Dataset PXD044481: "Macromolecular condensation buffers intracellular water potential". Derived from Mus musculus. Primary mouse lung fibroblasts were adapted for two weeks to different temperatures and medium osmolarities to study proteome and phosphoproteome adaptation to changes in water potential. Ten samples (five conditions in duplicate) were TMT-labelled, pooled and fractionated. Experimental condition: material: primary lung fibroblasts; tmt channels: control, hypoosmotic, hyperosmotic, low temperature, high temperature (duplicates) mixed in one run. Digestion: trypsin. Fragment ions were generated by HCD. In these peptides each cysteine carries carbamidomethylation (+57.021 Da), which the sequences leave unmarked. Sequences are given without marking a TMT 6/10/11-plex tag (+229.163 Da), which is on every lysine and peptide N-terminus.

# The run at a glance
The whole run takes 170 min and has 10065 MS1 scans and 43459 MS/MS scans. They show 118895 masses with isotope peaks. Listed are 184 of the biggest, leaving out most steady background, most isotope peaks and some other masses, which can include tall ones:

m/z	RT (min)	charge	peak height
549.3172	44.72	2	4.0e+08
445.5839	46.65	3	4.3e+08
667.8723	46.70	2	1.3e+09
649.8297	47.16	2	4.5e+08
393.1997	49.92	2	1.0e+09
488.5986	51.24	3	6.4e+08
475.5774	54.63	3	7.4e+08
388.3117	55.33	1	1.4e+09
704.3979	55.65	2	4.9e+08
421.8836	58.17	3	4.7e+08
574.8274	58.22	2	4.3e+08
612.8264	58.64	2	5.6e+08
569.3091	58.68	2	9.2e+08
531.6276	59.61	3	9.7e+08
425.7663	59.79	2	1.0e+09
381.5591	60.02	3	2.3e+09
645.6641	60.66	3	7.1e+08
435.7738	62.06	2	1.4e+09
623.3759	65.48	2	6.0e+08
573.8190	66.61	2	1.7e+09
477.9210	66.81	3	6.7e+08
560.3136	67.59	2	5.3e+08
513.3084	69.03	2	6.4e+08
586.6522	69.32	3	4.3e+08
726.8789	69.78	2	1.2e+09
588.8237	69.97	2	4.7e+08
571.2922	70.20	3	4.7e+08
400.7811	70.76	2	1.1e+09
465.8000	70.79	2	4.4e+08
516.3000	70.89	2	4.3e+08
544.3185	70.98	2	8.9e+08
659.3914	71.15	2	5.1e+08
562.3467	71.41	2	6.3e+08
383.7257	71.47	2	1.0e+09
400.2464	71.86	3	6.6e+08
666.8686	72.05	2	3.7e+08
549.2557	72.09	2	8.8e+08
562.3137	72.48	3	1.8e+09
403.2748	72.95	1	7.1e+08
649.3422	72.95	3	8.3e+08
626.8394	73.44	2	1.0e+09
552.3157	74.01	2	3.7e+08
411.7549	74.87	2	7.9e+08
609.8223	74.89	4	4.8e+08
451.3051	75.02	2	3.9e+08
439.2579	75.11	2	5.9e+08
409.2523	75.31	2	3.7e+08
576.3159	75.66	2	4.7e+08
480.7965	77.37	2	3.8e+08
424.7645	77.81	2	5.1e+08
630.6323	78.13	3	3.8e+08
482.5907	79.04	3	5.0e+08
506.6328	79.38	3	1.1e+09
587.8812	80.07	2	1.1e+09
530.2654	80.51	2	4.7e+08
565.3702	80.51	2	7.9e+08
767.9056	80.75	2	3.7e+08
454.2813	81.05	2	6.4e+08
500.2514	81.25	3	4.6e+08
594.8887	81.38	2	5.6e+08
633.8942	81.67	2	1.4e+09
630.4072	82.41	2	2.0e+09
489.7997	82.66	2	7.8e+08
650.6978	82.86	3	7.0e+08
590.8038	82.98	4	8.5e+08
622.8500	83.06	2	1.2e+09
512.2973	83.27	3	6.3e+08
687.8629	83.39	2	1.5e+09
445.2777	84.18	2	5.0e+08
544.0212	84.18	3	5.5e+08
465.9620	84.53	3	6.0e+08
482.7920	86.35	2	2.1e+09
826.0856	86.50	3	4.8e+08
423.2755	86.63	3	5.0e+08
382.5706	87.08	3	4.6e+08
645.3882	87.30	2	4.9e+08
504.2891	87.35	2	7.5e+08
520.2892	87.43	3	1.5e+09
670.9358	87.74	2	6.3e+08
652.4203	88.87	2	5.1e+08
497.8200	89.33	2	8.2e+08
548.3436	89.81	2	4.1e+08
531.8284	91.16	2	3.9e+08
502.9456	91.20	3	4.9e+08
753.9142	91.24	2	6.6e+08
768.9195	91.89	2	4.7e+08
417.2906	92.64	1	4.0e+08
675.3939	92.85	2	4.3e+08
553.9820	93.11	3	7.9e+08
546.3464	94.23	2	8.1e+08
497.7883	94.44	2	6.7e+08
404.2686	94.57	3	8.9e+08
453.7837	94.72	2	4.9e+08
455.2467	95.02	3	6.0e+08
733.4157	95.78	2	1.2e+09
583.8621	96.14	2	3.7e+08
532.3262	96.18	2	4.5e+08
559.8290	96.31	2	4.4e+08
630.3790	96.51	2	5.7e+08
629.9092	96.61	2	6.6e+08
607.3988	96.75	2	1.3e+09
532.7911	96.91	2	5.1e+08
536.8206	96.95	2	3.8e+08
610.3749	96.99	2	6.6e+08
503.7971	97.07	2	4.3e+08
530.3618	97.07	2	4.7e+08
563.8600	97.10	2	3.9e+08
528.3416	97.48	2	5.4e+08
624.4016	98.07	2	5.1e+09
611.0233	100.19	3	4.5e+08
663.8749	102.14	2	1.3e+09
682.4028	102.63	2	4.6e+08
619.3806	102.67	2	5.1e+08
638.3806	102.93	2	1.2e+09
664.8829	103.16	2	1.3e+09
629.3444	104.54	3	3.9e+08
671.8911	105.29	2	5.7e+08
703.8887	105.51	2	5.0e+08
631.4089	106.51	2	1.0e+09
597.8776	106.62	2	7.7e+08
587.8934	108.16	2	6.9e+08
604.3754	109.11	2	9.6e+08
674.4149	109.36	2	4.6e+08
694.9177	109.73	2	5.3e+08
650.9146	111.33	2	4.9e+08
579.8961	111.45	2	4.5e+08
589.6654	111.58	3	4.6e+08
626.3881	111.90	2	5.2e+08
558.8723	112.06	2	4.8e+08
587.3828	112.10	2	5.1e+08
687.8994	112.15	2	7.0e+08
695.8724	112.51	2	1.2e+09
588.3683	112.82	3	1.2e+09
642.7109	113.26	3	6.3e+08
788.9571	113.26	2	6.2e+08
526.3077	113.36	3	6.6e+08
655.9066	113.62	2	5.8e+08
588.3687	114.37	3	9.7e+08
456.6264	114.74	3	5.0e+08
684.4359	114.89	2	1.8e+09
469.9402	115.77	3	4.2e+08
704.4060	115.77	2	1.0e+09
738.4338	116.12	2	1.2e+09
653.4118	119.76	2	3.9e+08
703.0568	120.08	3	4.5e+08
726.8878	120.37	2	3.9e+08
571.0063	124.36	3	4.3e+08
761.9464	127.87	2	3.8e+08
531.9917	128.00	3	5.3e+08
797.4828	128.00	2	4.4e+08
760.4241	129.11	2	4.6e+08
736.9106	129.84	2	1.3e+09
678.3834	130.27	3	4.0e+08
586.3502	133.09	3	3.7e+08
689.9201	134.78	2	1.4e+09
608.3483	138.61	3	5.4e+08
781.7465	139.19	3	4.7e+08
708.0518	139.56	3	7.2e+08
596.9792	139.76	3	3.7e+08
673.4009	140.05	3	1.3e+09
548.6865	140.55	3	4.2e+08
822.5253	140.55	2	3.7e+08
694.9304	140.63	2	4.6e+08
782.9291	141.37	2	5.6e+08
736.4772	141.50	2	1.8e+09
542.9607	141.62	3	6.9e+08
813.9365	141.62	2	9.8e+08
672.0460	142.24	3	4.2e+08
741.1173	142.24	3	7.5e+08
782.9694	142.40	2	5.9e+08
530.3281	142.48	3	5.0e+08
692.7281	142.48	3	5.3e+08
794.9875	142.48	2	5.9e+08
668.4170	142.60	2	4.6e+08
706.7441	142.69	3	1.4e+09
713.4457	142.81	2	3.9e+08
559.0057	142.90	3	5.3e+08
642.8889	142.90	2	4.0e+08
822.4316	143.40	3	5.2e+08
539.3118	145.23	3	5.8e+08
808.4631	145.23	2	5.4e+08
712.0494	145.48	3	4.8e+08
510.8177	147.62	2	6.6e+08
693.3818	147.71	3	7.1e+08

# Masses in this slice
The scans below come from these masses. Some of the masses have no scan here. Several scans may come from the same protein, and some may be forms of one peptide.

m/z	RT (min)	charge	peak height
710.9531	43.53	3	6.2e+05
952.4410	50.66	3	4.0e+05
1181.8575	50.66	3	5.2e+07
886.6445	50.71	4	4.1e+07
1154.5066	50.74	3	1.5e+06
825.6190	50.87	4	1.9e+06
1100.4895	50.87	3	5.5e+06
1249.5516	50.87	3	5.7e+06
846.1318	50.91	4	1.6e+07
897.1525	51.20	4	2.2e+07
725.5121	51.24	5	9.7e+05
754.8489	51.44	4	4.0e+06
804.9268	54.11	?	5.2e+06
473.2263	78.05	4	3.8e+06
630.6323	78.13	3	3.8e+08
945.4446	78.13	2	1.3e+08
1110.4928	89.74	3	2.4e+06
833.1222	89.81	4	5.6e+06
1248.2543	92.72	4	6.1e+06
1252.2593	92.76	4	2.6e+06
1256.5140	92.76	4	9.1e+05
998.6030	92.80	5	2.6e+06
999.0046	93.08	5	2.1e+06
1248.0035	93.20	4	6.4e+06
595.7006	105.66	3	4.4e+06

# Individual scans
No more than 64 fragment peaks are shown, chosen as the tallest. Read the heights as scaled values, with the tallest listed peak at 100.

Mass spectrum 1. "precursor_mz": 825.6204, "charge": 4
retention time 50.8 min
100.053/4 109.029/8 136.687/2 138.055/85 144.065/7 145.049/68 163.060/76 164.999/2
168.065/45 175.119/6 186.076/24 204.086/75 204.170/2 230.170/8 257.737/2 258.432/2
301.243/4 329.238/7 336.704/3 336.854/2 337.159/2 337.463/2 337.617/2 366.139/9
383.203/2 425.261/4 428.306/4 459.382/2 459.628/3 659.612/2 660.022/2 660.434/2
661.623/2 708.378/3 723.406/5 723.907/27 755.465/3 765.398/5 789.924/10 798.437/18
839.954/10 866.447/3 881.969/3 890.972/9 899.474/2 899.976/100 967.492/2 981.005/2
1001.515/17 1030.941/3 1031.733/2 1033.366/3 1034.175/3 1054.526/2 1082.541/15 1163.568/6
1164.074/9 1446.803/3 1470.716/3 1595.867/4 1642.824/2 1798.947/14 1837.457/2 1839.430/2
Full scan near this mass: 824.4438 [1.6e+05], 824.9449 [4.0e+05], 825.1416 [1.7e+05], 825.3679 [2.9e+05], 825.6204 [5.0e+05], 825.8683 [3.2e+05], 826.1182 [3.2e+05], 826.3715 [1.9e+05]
First choice: VVN(+1702.58)STTGPGEHLR with an M+1 precursor
Est. probability: 0.90
From: Thrombospondin-1 (Thbs1, P35441)
Annotation:
138.055 → oxonium HexNAc fragment
144.065 → oxonium HexNAc fragment
168.065 → oxonium HexNAc-2H2O
175.119 → y1
186.076 → oxonium HexNAc-H2O
204.086 → oxonium HexNAc
230.170 → intact tag
301.243 → a1
329.238 → b1
366.139 → oxonium HexHexNAc
383.203 → y7^2+
425.261 → y3
428.306 → b2
708.378 → y6
765.398 → y7
798.437 → Y0^2+
866.447 → y8
899.976 → Y1^2+
967.492 → y9
1001.515 → Y2^2+
1054.526 → y10
1082.541 → Y3^2+
1163.568 → Y4^2+
1164.074 → Y4^2+ M+1
1595.867 → Y0
1798.947 → Y1

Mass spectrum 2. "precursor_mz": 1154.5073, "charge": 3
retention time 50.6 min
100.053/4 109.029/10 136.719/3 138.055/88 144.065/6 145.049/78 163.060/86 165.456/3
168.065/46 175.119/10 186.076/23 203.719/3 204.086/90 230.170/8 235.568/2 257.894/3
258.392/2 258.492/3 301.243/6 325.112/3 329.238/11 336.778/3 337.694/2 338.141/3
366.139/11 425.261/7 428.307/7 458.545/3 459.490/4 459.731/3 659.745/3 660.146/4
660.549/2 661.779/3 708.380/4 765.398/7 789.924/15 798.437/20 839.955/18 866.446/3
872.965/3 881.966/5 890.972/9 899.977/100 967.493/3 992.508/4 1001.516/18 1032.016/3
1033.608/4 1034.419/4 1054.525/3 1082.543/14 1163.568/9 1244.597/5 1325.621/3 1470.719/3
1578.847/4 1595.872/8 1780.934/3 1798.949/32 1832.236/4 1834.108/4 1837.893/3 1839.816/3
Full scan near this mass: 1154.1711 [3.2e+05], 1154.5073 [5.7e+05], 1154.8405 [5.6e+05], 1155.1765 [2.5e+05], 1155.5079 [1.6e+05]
First choice: VVN(+1864.63)STTGPGEHLR with an M+1 precursor
Est. probability: 0.90
From: Thrombospondin-1 (Thbs1, P35441)
Annotation:
138.055 → oxonium HexNAc fragment
144.065 → oxonium HexNAc fragment
168.065 → oxonium HexNAc-2H2O
175.119 → y1
186.076 → oxonium HexNAc-H2O
204.086 → oxonium HexNAc
230.170 → intact tag
301.243 → a1
329.238 → b1
366.139 → oxonium HexHexNAc
425.261 → y3
428.307 → b2
708.380 → y6
765.398 → y7
798.437 → Y0^2+
866.446 → y8
899.977 → Y1^2+
967.493 → y9
1001.516 → Y2^2+
1054.525 → y10
1082.543 → Y3^2+
1163.568 → Y4^2+
1244.597 → Y5^2+
1595.872 → Y0
1798.949 → Y1

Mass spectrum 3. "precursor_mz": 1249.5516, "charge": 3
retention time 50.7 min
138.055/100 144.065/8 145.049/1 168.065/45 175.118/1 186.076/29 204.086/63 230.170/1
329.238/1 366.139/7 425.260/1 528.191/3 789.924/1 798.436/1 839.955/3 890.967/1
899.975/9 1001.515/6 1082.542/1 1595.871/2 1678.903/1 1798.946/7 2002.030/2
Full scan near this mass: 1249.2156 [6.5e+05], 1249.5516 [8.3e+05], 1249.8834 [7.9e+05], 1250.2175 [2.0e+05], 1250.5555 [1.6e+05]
First choice: VVN(+2149.77)STTGPGEHLR with an M+1 precursor
Est. probability: 0.90
From: Thrombospondin-1 (Thbs1, P35441)
Annotation:
138.055 → oxonium HexNAc fragment
144.065 → oxonium HexNAc fragment
168.065 → oxonium HexNAc-2H2O
175.118 → y1
186.076 → oxonium HexNAc-H2O
204.086 → oxonium HexNAc
230.170 → intact tag
329.238 → b1
366.139 → oxonium HexHexNAc
425.260 → y3
528.191 → oxonium Hex2HexNAc
798.436 → Y0^2+
899.975 → Y1^2+
1001.515 → Y2^2+
1082.542 → Y3^2+
1595.871 → Y0
1798.946 → Y1
2002.030 → Y2

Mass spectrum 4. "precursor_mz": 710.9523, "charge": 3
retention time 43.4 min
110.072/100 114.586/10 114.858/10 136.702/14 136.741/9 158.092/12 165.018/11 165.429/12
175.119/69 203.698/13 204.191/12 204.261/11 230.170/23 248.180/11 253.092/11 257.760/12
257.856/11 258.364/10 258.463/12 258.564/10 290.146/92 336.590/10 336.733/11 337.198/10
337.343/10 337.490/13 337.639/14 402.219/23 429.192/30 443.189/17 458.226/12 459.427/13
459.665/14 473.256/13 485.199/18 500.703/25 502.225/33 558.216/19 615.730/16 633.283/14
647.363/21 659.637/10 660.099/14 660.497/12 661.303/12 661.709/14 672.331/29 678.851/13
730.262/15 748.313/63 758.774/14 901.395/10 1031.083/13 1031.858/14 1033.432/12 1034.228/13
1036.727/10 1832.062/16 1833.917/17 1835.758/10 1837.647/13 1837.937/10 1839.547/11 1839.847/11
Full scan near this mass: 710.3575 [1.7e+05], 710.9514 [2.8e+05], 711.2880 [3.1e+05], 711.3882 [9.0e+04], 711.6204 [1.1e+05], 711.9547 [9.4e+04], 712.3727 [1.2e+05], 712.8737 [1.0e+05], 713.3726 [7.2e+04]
First choice: GDACDHDDDNDGIPDDR
Est. probability: 0.99
From: Thrombospondin-1 (Thbs1, P35441)
Annotation:
110.072 → imm(H)
158.092 → y1-NH3
175.119 → y1
230.170 → intact tag
253.092 → int. DH
290.146 → y2
402.219 → b2
443.189 → b6^2+
473.256 → b3
485.199 → y4-NH3
500.703 → b7^2+
502.225 → y4
558.216 → b8^2+
615.730 → b9^2+
633.283 → b4
672.331 → y6
730.262 → b11^2+
748.313 → b5
758.774 → b12^2+
901.395 → y8

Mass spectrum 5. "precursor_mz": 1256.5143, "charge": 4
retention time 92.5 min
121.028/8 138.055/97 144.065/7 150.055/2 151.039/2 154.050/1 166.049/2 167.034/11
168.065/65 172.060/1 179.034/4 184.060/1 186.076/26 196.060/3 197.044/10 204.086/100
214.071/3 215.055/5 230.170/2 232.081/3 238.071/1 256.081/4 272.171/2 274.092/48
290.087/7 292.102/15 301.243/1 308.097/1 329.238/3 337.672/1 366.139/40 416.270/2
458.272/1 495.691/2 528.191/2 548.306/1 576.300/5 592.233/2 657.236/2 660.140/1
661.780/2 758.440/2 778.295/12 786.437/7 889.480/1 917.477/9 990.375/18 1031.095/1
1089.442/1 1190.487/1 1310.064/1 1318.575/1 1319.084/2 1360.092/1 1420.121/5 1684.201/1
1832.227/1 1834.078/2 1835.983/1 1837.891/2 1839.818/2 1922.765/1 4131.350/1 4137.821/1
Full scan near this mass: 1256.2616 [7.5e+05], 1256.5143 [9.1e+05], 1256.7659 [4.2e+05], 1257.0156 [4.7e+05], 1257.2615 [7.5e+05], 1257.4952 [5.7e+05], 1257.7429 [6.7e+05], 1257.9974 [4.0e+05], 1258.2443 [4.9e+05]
First choice: VSCPIMPCSNATVPDGECCPR carrying about 2385 Da of N-glycan of unsettled composition, taking the precursor as the M+2 isotope peak
Est. probability: 0.90
From: Thrombospondin-1 (Thbs1, P35441)
Annotation:
138.055 → oxonium HexNAc fragment
144.065 → oxonium HexNAc fragment
168.065 → oxonium HexNAc-2H2O
186.076 → oxonium HexNAc-H2O
204.086 → oxonium HexNAc
230.170 → intact tag
272.171 → y2
301.243 → a1
329.238 → b1
366.139 → oxonium HexHexNAc
416.270 → b2
495.691 → y8^2+
528.191 → oxonium Hex2HexNAc
548.306 → a3
576.300 → b3
592.233 → y4
758.440 → a5
778.295 → y6
786.437 → b5
889.480 → a6
917.477 → b6
990.375 → y8
1089.442 → y9
1190.487 → y10
1318.575 → Y0^2+
1319.084 → Y0^2+ M+1
1420.121 → Y1^2+

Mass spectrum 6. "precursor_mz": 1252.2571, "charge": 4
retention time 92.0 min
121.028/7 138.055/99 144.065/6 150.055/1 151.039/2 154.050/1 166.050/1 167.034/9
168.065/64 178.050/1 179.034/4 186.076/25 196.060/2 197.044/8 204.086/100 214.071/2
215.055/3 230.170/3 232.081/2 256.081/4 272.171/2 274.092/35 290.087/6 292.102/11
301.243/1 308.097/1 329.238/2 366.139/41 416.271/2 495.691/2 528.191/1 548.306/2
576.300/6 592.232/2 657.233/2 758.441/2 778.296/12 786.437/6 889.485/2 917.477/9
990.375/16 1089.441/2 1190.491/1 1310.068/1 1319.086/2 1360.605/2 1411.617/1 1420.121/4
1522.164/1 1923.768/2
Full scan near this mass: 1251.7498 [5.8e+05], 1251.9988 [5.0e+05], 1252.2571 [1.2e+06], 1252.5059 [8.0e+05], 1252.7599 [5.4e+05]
First choice: none found

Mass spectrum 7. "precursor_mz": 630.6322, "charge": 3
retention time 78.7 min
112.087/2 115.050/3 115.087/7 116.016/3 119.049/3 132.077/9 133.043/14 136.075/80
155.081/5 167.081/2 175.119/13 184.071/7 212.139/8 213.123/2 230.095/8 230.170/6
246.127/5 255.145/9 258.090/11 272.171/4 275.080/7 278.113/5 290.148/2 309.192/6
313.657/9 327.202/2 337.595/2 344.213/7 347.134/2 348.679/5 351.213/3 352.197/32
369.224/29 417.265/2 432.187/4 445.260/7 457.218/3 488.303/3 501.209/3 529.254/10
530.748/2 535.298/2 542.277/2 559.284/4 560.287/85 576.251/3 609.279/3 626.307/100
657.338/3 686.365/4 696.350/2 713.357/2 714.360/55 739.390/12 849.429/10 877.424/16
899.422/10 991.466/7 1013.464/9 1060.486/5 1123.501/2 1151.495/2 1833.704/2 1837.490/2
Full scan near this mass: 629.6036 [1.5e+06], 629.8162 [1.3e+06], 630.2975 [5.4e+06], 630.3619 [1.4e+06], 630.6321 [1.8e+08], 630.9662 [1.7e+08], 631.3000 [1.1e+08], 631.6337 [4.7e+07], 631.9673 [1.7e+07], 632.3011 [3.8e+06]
First choice: NTDPGYNCLPCPPR
Est. probability: 0.99
From: Thrombospondin-1 (Thbs1, P35441)
Annotation:
112.087 → imm(R-NH3)
133.043 → imm(C(cam))
136.075 → imm(Y)
155.081 → int. PG
175.119 → y1
230.095 → int. PC-CO
230.170 → intact tag
255.145 → y2-NH3
258.090 → int. PC
272.171 → y2
275.080 → int. NC
278.113 → int. YN
313.657 → y5^2+
344.213 → b1
351.213 → y3-H2O
352.197 → y3-NH3
369.224 → y3
417.265 → a2
432.187 → int. PGYN
445.260 → b2
529.254 → y4
542.277 → b3-H2O
560.287 → b3
609.279 → y5-NH3
626.307 → y5
657.338 → b4
686.365 → a5
696.350 → b5-H2O
714.360 → b5
739.390 → y6
849.429 → a6
877.424 → b6
899.422 → y7
991.466 → b7
1013.464 → y8
1123.501 → a8
1151.495 → b8

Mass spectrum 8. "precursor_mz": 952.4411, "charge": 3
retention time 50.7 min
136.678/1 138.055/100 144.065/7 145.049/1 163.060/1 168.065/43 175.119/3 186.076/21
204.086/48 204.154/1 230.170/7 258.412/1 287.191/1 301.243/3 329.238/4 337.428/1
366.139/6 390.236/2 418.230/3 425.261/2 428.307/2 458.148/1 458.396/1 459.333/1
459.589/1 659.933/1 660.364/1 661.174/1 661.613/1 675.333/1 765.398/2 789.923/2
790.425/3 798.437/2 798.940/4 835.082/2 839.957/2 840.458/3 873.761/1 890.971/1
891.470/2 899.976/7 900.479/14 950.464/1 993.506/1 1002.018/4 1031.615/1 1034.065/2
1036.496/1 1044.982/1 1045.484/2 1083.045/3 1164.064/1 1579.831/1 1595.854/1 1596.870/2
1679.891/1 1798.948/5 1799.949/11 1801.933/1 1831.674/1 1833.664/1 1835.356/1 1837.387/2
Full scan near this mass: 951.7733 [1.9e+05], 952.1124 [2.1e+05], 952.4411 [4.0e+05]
First choice: VVN(+1257.45)STTGPGEHLR with an M+2 precursor
Est. probability: 0.90
From: Thrombospondin-1 (Thbs1, P35441)
Annotation:
138.055 → oxonium HexNAc fragment
144.065 → oxonium HexNAc fragment
168.065 → oxonium HexNAc-2H2O
175.119 → y1
186.076 → oxonium HexNAc-H2O
204.086 → oxonium HexNAc
230.170 → intact tag
301.243 → a1
329.238 → b1
366.139 → oxonium HexHexNAc
425.261 → y3
428.307 → b2
765.398 → y7
798.437 → Y0^2+
798.940 → Y0^2+ M+1
899.976 → Y1^2+
900.479 → Y1^2+ M+1
950.464 → y9-NH3
1595.854 → Y0
1596.870 → Y0 M+1
1798.948 → Y1
1799.949 → Y1 M+1

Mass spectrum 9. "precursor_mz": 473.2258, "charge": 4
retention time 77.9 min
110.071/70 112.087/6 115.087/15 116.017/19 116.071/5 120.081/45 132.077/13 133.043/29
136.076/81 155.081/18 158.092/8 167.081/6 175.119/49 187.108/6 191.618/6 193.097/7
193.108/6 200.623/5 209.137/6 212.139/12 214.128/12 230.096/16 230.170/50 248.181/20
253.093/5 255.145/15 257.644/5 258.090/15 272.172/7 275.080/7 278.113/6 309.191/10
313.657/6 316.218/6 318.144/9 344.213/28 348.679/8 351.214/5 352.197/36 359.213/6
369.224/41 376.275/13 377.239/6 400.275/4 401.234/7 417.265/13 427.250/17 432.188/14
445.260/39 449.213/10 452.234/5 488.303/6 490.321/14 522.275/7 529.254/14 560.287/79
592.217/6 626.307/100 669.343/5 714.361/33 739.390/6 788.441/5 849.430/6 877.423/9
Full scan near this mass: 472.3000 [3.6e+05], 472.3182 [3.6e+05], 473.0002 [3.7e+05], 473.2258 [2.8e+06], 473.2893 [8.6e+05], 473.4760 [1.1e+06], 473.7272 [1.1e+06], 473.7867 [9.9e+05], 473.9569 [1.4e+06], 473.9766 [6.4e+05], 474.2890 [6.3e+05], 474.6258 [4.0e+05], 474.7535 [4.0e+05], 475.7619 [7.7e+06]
Same neutral mass as scan 7, at another charge. Shared peaks include that scan's b6, y1, y2, y3, y4, y5, y5^2+ and y6.
First choice: NTDPGYNCLPCPPR
Est. probability: 0.99
From: Thrombospondin-1 (Thbs1, P35441)
Annotation:
112.087 → imm(R-NH3)
133.043 → imm(C(cam))
136.076 → imm(Y)
155.081 → int. PG
158.092 → y1-NH3
175.119 → y1
230.096 → int. PC-CO
230.170 → intact tag
255.145 → y2-NH3
258.090 → int. PC
272.172 → y2
275.080 → int. NC
278.113 → int. YN
313.657 → y5^2+
316.218 → a1
318.144 → int. PGY
344.213 → b1
351.214 → y3-H2O
352.197 → y3-NH3
369.224 → y3
417.265 → a2
427.250 → b2-H2O
432.188 → int. PGYN
445.260 → b2
529.254 → y4
560.287 → b3
592.217 → int. PGYNC
626.307 → y5
714.361 → b5
739.390 → y6
849.430 → a6
877.423 → b6

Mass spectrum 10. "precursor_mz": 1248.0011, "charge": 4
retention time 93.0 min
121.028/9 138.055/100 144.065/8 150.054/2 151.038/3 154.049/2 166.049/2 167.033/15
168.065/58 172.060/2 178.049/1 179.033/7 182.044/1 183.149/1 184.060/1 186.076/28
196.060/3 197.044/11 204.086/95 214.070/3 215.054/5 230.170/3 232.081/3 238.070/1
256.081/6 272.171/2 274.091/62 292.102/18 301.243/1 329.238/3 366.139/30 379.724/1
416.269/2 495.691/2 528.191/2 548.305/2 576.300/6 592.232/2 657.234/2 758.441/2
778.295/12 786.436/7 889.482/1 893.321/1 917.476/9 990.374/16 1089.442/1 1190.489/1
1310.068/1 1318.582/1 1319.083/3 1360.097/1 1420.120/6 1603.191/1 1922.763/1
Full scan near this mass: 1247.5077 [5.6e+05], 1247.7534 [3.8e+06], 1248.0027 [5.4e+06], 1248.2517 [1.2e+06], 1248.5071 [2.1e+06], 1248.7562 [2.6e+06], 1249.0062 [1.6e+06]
First choice: VSCPIMPCSNATVPDGECCPR carrying about 2353 Da of N-glycan of unsettled composition
Est. probability: 0.90
From: Thrombospondin-1 (Thbs1, P35441)
Annotation:
138.055 → oxonium HexNAc fragment
144.065 → oxonium HexNAc fragment
168.065 → oxonium HexNAc-2H2O
186.076 → oxonium HexNAc-H2O
204.086 → oxonium HexNAc
230.170 → intact tag
272.171 → y2
301.243 → a1
329.238 → b1
366.139 → oxonium HexHexNAc
416.269 → b2
495.691 → y8^2+
528.191 → oxonium Hex2HexNAc
548.305 → a3
576.300 → b3
592.232 → y4
758.441 → a5
778.295 → y6
786.436 → b5
889.482 → a6
893.321 → y7
917.476 → b6
990.374 → y8
1089.442 → y9
1190.489 → y10
1318.582 → Y0^2+
1319.083 → Y0^2+ M+1
1420.120 → Y1^2+

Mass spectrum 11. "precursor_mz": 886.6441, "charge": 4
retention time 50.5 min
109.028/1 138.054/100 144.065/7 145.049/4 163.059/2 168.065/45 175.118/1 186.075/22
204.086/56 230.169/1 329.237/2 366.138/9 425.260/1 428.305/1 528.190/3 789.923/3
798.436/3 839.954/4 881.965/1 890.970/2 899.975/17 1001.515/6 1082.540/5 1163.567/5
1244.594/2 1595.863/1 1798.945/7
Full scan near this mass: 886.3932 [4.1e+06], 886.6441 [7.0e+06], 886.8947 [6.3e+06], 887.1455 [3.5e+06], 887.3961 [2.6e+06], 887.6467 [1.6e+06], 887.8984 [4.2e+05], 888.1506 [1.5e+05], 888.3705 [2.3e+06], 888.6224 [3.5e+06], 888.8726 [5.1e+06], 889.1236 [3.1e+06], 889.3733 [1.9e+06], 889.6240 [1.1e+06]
First choice: VVN(+1946.69)STTGPGEHLR with an M+1 precursor
Est. probability: 0.90
From: Thrombospondin-1 (Thbs1, P35441)
Annotation:
138.054 → oxonium HexNAc fragment
144.065 → oxonium HexNAc fragment
168.065 → oxonium HexNAc-2H2O
175.118 → y1
186.075 → oxonium HexNAc-H2O
204.086 → oxonium HexNAc
230.169 → intact tag
329.237 → b1
366.138 → oxonium HexHexNAc
425.260 → y3
428.305 → b2
528.190 → oxonium Hex2HexNAc
798.436 → Y0^2+
899.975 → Y1^2+
1001.515 → Y2^2+
1082.540 → Y3^2+
1163.567 → Y4^2+
1244.594 → Y5^2+
1595.863 → Y0
1798.945 → Y1

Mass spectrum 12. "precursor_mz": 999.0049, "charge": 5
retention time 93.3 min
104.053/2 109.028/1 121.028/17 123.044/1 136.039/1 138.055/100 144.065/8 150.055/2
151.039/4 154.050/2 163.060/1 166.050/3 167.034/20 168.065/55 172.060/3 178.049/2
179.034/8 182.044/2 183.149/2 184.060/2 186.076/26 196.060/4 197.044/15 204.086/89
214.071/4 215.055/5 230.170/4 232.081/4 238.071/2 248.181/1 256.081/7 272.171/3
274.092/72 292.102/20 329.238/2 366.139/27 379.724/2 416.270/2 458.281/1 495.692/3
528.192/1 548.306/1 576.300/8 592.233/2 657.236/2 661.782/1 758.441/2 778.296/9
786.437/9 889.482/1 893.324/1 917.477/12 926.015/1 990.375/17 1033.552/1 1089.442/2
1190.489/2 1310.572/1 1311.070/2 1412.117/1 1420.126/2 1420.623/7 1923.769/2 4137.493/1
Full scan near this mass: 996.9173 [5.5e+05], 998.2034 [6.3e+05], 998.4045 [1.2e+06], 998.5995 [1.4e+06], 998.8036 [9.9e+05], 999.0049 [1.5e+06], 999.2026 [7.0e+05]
First choice: none found

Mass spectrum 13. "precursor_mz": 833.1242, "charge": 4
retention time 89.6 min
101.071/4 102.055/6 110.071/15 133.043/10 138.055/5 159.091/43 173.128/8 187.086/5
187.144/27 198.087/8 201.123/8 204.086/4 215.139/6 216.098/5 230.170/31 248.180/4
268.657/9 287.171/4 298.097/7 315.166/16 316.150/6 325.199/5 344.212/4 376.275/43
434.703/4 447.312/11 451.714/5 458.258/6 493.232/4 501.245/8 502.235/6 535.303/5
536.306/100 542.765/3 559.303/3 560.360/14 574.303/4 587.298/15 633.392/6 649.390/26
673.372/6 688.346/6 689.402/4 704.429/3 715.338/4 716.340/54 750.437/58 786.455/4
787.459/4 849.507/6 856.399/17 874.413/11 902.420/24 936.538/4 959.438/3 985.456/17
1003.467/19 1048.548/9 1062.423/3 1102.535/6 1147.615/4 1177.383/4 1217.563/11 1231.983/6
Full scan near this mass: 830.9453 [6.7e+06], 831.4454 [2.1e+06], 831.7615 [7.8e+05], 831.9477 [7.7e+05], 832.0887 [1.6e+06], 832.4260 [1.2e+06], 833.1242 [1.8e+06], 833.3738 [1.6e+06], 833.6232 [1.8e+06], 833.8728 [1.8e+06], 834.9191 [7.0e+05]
First choice: NNEEWTVDSCTECHCQNSVTICK
Est. probability: 0.99
From: Thrombospondin-1 (Thbs1, P35441)
Annotation:
101.071 → imm(Q)
102.055 → imm(E)
110.071 → imm(H)
133.043 → imm(C(cam))
159.091 → imm(W)
173.128 → int. TV-CO
187.144 → int. TI-CO
201.123 → int. TV
215.139 → int. TI
230.170 → intact tag
268.657 → y2^2+
298.097 → int. CH
316.150 → int. TVD
325.199 → y3^2+
344.212 → b1
376.275 → y1
458.258 → b2
536.306 → y2
559.303 → a3
587.298 → b3
649.390 → y3
688.346 → a4
716.340 → b4
750.437 → y4
849.507 → y5
902.420 → b5
936.538 → y6
985.456 → b6-H2O
1003.467 → b6
1102.535 → b7
1217.563 → b8
1231.983 → b18-H2O^2+

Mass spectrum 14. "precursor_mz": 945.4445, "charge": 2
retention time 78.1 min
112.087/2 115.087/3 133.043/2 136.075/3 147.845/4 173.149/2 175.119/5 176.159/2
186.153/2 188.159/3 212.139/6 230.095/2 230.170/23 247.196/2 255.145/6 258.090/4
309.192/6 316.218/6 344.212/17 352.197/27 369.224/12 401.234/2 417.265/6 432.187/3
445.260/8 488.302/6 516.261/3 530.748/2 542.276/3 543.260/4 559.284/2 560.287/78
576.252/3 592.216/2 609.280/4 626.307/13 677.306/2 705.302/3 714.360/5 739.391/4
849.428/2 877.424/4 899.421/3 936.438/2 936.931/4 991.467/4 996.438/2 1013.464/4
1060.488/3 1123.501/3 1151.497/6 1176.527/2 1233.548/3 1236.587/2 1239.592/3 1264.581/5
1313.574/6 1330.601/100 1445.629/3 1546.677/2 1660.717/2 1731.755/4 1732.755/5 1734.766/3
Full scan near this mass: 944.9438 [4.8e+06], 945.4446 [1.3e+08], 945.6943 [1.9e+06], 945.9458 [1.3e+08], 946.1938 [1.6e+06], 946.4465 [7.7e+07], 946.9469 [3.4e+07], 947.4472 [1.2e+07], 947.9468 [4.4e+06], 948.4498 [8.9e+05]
The same neutral mass as scan 7, in a different charge state. Shared peaks include scan 7's b7, b8, y1, y3, y5, y6, y7 and y8.
First choice: NTDPGYNCLPCPPR
Est. probability: 0.99
From: Thrombospondin-1 (Thbs1, P35441)
Annotation:
112.087 → imm(R-NH3)
133.043 → imm(C(cam))
136.075 → imm(Y)
175.119 → y1
230.095 → int. PC-CO
230.170 → intact tag
255.145 → y2-NH3
258.090 → int. PC
316.218 → a1
344.212 → b1
352.197 → y3-NH3
369.224 → y3
417.265 → a2
432.187 → int. PGYN
445.260 → b2
542.276 → b3-H2O
543.260 → b3-NH3
560.287 → b3
592.216 → int. PGYNC
609.280 → y5-NH3
626.307 → y5
705.302 → int. PGYNCL
714.360 → b5
739.391 → y6
849.428 → a6
877.424 → b6
899.421 → y7
936.438 → prec-H2O^2+
936.931 → prec-NH3^2+
991.467 → b7
996.438 → y8-NH3
1013.464 → y8
1123.501 → a8
1151.497 → b8
1176.527 → y9
1233.548 → y10
1236.587 → a9
1264.581 → b9
1313.574 → y11-NH3
1330.601 → y11
1445.629 → y12
1546.677 → y13

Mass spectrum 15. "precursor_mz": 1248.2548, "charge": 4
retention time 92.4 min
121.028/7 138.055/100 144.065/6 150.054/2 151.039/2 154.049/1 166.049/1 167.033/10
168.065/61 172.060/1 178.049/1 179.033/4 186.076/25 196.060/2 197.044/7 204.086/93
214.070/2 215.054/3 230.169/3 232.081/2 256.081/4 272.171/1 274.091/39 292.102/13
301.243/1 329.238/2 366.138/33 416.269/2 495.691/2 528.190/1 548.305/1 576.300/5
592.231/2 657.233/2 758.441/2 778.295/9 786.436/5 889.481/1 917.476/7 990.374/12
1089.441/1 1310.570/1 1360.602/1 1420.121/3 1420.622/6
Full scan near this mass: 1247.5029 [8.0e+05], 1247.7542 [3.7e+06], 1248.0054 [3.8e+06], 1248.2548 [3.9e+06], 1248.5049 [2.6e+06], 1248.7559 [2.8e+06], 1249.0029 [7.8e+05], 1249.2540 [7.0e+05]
First choice: unknown

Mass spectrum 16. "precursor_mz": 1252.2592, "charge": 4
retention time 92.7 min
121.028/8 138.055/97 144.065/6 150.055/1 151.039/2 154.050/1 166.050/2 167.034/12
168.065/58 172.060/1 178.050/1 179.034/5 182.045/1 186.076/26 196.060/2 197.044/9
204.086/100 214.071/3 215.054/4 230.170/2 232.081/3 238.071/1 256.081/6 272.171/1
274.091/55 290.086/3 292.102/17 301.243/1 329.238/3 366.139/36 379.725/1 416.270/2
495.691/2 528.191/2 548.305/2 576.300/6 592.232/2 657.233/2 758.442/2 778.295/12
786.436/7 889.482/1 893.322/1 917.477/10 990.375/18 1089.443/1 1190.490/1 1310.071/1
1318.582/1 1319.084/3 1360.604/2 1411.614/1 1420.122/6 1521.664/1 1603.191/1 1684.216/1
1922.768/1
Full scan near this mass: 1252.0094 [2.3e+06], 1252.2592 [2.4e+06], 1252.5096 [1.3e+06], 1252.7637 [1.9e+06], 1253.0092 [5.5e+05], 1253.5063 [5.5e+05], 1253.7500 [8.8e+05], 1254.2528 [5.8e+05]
First choice: VSCPIMPCSNATVPDGECCPR carrying about 2368 Da of N-glycan of unsettled composition, taking the precursor as the M+2 isotope peak
Est. probability: 0.90
From: Thrombospondin-1 (Thbs1, P35441)
Annotation:
138.055 → oxonium HexNAc fragment
144.065 → oxonium HexNAc fragment
168.065 → oxonium HexNAc-2H2O
186.076 → oxonium HexNAc-H2O
204.086 → oxonium HexNAc
230.170 → intact tag
272.171 → y2
274.091 → oxonium NeuAc-H2O
292.102 → oxonium NeuAc
301.243 → a1
329.238 → b1
366.139 → oxonium HexHexNAc
416.270 → b2
495.691 → y8^2+
528.191 → oxonium Hex2HexNAc
548.305 → a3
576.300 → b3
592.232 → y4
657.233 → oxonium HexHexNAcNeuAc
758.442 → a5
778.295 → y6
786.436 → b5
889.482 → a6
893.322 → y7
917.477 → b6
990.375 → y8
1089.443 → y9
1190.490 → y10
1318.582 → Y0^2+
1319.084 → Y0^2+ M+1
1420.122 → Y1^2+
1521.664 → Y2^2+

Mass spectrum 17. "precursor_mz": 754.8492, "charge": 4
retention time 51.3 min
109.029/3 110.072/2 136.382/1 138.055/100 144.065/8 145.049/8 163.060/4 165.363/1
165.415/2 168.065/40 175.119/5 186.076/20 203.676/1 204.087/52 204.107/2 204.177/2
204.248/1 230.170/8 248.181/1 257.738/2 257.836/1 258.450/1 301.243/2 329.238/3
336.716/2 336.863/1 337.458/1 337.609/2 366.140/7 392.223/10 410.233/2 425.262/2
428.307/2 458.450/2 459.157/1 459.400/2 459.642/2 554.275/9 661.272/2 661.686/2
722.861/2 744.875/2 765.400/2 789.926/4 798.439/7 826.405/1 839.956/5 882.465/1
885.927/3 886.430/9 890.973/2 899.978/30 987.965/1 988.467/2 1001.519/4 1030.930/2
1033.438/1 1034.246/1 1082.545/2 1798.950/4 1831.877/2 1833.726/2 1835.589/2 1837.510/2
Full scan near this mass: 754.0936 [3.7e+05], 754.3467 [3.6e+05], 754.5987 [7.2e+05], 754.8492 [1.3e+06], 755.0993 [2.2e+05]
First choice: VVN(+1419.50)STTGPGEHLR with an M+1 precursor
Est. probability: 0.90
From: Thrombospondin-1 (Thbs1, P35441)
Annotation:
110.072 → imm(H)
138.055 → oxonium HexNAc fragment
144.065 → oxonium HexNAc fragment
168.065 → oxonium HexNAc-2H2O
175.119 → y1
186.076 → oxonium HexNAc-H2O
204.087 → oxonium HexNAc
230.170 → intact tag
301.243 → a1
329.238 → b1
366.140 → oxonium HexHexNAc
425.262 → y3
428.307 → b2
765.400 → y7
798.439 → Y0^2+
899.978 → Y1^2+
1001.519 → Y2^2+
1082.545 → Y3^2+
1798.950 → Y1

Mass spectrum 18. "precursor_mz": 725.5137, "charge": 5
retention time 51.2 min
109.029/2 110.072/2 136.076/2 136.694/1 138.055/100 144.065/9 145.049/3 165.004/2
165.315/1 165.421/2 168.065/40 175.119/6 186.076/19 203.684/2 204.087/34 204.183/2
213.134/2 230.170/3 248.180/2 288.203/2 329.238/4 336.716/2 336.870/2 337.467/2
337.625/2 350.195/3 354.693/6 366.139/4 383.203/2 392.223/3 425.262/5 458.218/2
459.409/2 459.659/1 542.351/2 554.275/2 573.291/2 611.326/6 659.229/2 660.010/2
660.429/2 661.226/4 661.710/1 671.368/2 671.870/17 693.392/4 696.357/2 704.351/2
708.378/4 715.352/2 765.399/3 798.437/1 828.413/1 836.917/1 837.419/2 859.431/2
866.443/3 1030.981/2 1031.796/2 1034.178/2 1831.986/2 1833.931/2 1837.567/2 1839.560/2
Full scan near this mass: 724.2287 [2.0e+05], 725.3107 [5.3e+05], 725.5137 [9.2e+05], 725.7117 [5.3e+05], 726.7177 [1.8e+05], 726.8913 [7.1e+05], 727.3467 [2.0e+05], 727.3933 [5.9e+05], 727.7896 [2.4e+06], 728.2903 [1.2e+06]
First choice: no confident match

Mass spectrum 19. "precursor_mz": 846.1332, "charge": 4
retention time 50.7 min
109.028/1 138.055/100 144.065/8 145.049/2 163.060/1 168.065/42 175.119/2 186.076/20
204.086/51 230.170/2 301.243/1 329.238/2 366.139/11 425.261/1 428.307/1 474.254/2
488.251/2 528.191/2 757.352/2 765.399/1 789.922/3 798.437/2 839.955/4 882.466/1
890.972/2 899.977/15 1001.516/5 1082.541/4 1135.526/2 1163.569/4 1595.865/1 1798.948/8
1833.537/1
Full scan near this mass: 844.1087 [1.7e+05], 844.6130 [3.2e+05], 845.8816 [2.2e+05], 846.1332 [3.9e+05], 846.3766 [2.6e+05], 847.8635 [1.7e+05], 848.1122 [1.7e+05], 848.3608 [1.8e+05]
First choice: VVN(+1784.63)STTGPGEHLR with an M+1 precursor
Est. probability: 0.90
From: Thrombospondin-1 (Thbs1, P35441)
Annotation:
138.055 → oxonium HexNAc fragment
144.065 → oxonium HexNAc fragment
168.065 → oxonium HexNAc-2H2O
175.119 → y1
186.076 → oxonium HexNAc-H2O
204.086 → oxonium HexNAc
230.170 → intact tag
301.243 → a1
329.238 → b1
366.139 → oxonium HexHexNAc
425.261 → y3
428.307 → b2
528.191 → oxonium Hex2HexNAc
765.399 → y7
798.437 → Y0^2+
899.977 → Y1^2+
1001.516 → Y2^2+
1082.541 → Y3^2+
1163.569 → Y4^2+
1595.865 → Y0
1798.948 → Y1

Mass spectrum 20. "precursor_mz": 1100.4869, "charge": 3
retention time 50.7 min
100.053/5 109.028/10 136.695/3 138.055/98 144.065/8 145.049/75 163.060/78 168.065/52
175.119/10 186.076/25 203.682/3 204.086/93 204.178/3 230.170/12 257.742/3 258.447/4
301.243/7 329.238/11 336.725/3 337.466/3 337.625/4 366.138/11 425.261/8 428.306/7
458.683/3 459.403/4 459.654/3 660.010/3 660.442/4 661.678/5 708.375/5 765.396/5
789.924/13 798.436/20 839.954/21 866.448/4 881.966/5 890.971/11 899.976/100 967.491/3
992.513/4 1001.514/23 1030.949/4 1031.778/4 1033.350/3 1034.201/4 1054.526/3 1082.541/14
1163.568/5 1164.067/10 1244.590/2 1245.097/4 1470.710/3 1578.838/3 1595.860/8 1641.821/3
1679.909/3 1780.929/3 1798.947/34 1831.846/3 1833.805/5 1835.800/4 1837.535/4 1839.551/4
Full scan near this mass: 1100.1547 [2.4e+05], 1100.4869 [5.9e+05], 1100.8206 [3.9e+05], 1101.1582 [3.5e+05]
First choice: VVN(+1702.58)STTGPGEHLR with an M+1 precursor
Est. probability: 0.90
From: Thrombospondin-1 (Thbs1, P35441)
Annotation:
138.055 → oxonium HexNAc fragment
144.065 → oxonium HexNAc fragment
168.065 → oxonium HexNAc-2H2O
175.119 → y1
186.076 → oxonium HexNAc-H2O
204.086 → oxonium HexNAc
230.170 → intact tag
301.243 → a1
329.238 → b1
366.138 → oxonium HexHexNAc
425.261 → y3
428.306 → b2
708.375 → y6
765.396 → y7
798.436 → Y0^2+
866.448 → y8
899.976 → Y1^2+
967.491 → y9
1001.514 → Y2^2+
1054.526 → y10
1082.541 → Y3^2+
1163.568 → Y4^2+
1164.067 → Y4^2+ M+1
1244.590 → Y5^2+
1245.097 → Y5^2+ M+1
1595.860 → Y0
1798.947 → Y1

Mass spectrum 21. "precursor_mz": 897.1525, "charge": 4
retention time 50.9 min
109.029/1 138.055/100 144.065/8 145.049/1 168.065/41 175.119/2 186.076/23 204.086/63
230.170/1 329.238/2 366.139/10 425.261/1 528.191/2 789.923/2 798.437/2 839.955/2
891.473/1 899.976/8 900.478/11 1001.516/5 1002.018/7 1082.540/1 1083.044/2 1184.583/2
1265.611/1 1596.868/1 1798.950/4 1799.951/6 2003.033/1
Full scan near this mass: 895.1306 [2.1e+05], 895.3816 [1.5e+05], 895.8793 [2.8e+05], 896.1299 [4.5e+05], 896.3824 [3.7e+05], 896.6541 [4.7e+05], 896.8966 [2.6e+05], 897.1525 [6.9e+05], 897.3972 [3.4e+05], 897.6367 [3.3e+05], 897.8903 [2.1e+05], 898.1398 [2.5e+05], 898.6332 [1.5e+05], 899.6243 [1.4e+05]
First choice: VVN(+1987.71)STTGPGEHLR with an M+2 precursor
Est. probability: 0.90
From: Thrombospondin-1 (Thbs1, P35441)
Annotation:
138.055 → oxonium HexNAc fragment
144.065 → oxonium HexNAc fragment
168.065 → oxonium HexNAc-2H2O
175.119 → y1
186.076 → oxonium HexNAc-H2O
204.086 → oxonium HexNAc
230.170 → intact tag
329.238 → b1
366.139 → oxonium HexHexNAc
425.261 → y3
528.191 → oxonium Hex2HexNAc
798.437 → Y0^2+
899.976 → Y1^2+
900.478 → Y1^2+ M+1
1001.516 → Y2^2+
1002.018 → Y2^2+ M+1
1082.540 → Y3^2+
1083.044 → Y3^2+ M+1
1798.950 → Y1
1799.951 → Y1 M+1

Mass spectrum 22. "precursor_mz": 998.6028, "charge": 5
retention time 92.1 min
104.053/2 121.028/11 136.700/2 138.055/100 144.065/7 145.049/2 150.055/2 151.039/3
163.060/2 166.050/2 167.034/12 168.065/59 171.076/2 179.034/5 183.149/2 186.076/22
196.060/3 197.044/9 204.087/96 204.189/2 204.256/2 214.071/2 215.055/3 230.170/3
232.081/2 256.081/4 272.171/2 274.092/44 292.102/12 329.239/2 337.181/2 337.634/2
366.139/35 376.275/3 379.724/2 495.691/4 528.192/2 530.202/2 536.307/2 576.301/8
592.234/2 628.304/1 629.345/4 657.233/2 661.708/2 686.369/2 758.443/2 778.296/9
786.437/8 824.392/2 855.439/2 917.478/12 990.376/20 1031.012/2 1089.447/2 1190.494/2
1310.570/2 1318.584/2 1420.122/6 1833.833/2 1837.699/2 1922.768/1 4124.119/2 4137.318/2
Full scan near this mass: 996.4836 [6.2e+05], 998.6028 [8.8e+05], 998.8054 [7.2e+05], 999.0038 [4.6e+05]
First choice: VSCPIMPCSNATVPDGECCPR, glycosylated (about 2353 Da of glycan, composition uncertain)
Est. probability: 0.90
From: Thrombospondin-1 (Thbs1, P35441)
Annotation:
104.053 → imm(M)
138.055 → oxonium HexNAc fragment
144.065 → oxonium HexNAc fragment
168.065 → oxonium HexNAc-2H2O
186.076 → oxonium HexNAc-H2O
204.087 → oxonium HexNAc
230.170 → intact tag
272.171 → y2
329.239 → b1
366.139 → oxonium HexHexNAc
495.691 → y8^2+
528.192 → oxonium Hex2HexNAc
530.202 → int. PCSNA
576.301 → b3
592.234 → y4
758.443 → a5
778.296 → y6
786.437 → b5
917.478 → b6
990.376 → y8
1089.447 → y9
1190.494 → y10
1318.584 → Y0^2+
1420.122 → Y1^2+

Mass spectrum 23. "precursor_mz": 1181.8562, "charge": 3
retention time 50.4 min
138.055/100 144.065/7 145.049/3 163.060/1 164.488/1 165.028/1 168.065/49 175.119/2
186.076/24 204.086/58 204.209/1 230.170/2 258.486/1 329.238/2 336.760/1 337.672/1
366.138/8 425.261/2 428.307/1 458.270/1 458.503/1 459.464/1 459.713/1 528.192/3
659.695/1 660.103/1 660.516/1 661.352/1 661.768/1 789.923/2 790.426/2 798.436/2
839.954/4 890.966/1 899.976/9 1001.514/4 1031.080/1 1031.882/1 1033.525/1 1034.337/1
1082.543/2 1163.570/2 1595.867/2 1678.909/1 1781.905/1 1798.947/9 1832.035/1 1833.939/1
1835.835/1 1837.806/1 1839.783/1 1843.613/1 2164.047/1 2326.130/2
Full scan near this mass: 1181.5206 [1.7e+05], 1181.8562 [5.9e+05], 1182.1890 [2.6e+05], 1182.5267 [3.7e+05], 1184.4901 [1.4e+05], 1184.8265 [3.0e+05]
First choice: VVN(+1946.69)STTGPGEHLR with an M+1 precursor
Est. probability: 0.90
From: Thrombospondin-1 (Thbs1, P35441)
Annotation:
138.055 → oxonium HexNAc fragment
144.065 → oxonium HexNAc fragment
168.065 → oxonium HexNAc-2H2O
175.119 → y1
186.076 → oxonium HexNAc-H2O
204.086 → oxonium HexNAc
230.170 → intact tag
329.238 → b1
366.138 → oxonium HexHexNAc
425.261 → y3
428.307 → b2
528.192 → oxonium Hex2HexNAc
798.436 → Y0^2+
899.976 → Y1^2+
1001.514 → Y2^2+
1082.543 → Y3^2+
1163.570 → Y4^2+
1595.867 → Y0
1798.947 → Y1
2164.047 → Y3
2326.130 → Y4

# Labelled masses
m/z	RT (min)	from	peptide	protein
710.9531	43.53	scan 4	GDACDHDDDNDGIPDDR	Thbs1
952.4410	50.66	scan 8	VVN(+1257.45)STTGPGEHLR with an M+2 precursor	Thbs1
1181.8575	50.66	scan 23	VVN(+1946.69)STTGPGEHLR with an M+1 precursor	Thbs1
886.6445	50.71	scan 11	VVN(+1946.69)STTGPGEHLR with an M+1 precursor	Thbs1
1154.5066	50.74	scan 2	VVN(+1864.63)STTGPGEHLR with an M+1 precursor	Thbs1
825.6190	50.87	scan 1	VVN(+1702.58)STTGPGEHLR with an M+1 precursor	Thbs1
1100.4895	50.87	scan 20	VVN(+1702.58)STTGPGEHLR with an M+1 precursor	Thbs1
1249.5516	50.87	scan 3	VVN(+2149.77)STTGPGEHLR with an M+1 precursor	Thbs1
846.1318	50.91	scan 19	VVN(+1784.63)STTGPGEHLR with an M+1 precursor	Thbs1
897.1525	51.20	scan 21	VVN(+1987.71)STTGPGEHLR with an M+2 precursor	Thbs1
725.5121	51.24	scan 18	unassigned	-
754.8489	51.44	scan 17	VVN(+1419.50)STTGPGEHLR with an M+1 precursor	Thbs1
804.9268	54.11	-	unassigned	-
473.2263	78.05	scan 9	NTDPGYNCLPCPPR	Thbs1
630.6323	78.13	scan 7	NTDPGYNCLPCPPR	Thbs1
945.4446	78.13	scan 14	NTDPGYNCLPCPPR	Thbs1
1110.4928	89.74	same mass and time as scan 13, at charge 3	NNEEWTVDSCTECHCQNSVTICK	Thbs1
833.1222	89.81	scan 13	NNEEWTVDSCTECHCQNSVTICK	Thbs1
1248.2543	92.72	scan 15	unassigned	-
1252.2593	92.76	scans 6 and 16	VSCPIMPCSNATVPDGECCPR plus an N-glycan near 2368 Da; its composition is open, taking the precursor as the M+2 isotope peak	Thbs1
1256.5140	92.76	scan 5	VSCPIMPCSNATVPDGECCPR plus an N-glycan near 2385 Da; its composition is open, taking the precursor as the M+2 isotope peak	Thbs1
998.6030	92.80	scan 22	VSCPIMPCSNATVPDGECCPR carrying about 2353 Da of N-glycan of unsettled composition	Thbs1
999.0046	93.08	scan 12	unassigned	-
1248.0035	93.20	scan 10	VSCPIMPCSNATVPDGECCPR carrying about 2353 Da of N-glycan of unsettled composition	Thbs1
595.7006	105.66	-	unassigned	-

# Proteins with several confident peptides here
- Scans 1, 2, 3, 4, 5, 7, 8, 9, 10, 11, 13, 14, 16, 17, 19, 20, 21, 22 and 23: 5 peptides of Thrombospondin-1 (Thbs1, P35441). These scans cover residues 327-349, 351-371, 610-623, 891-907 and 1065-1077 of its 1170 residues.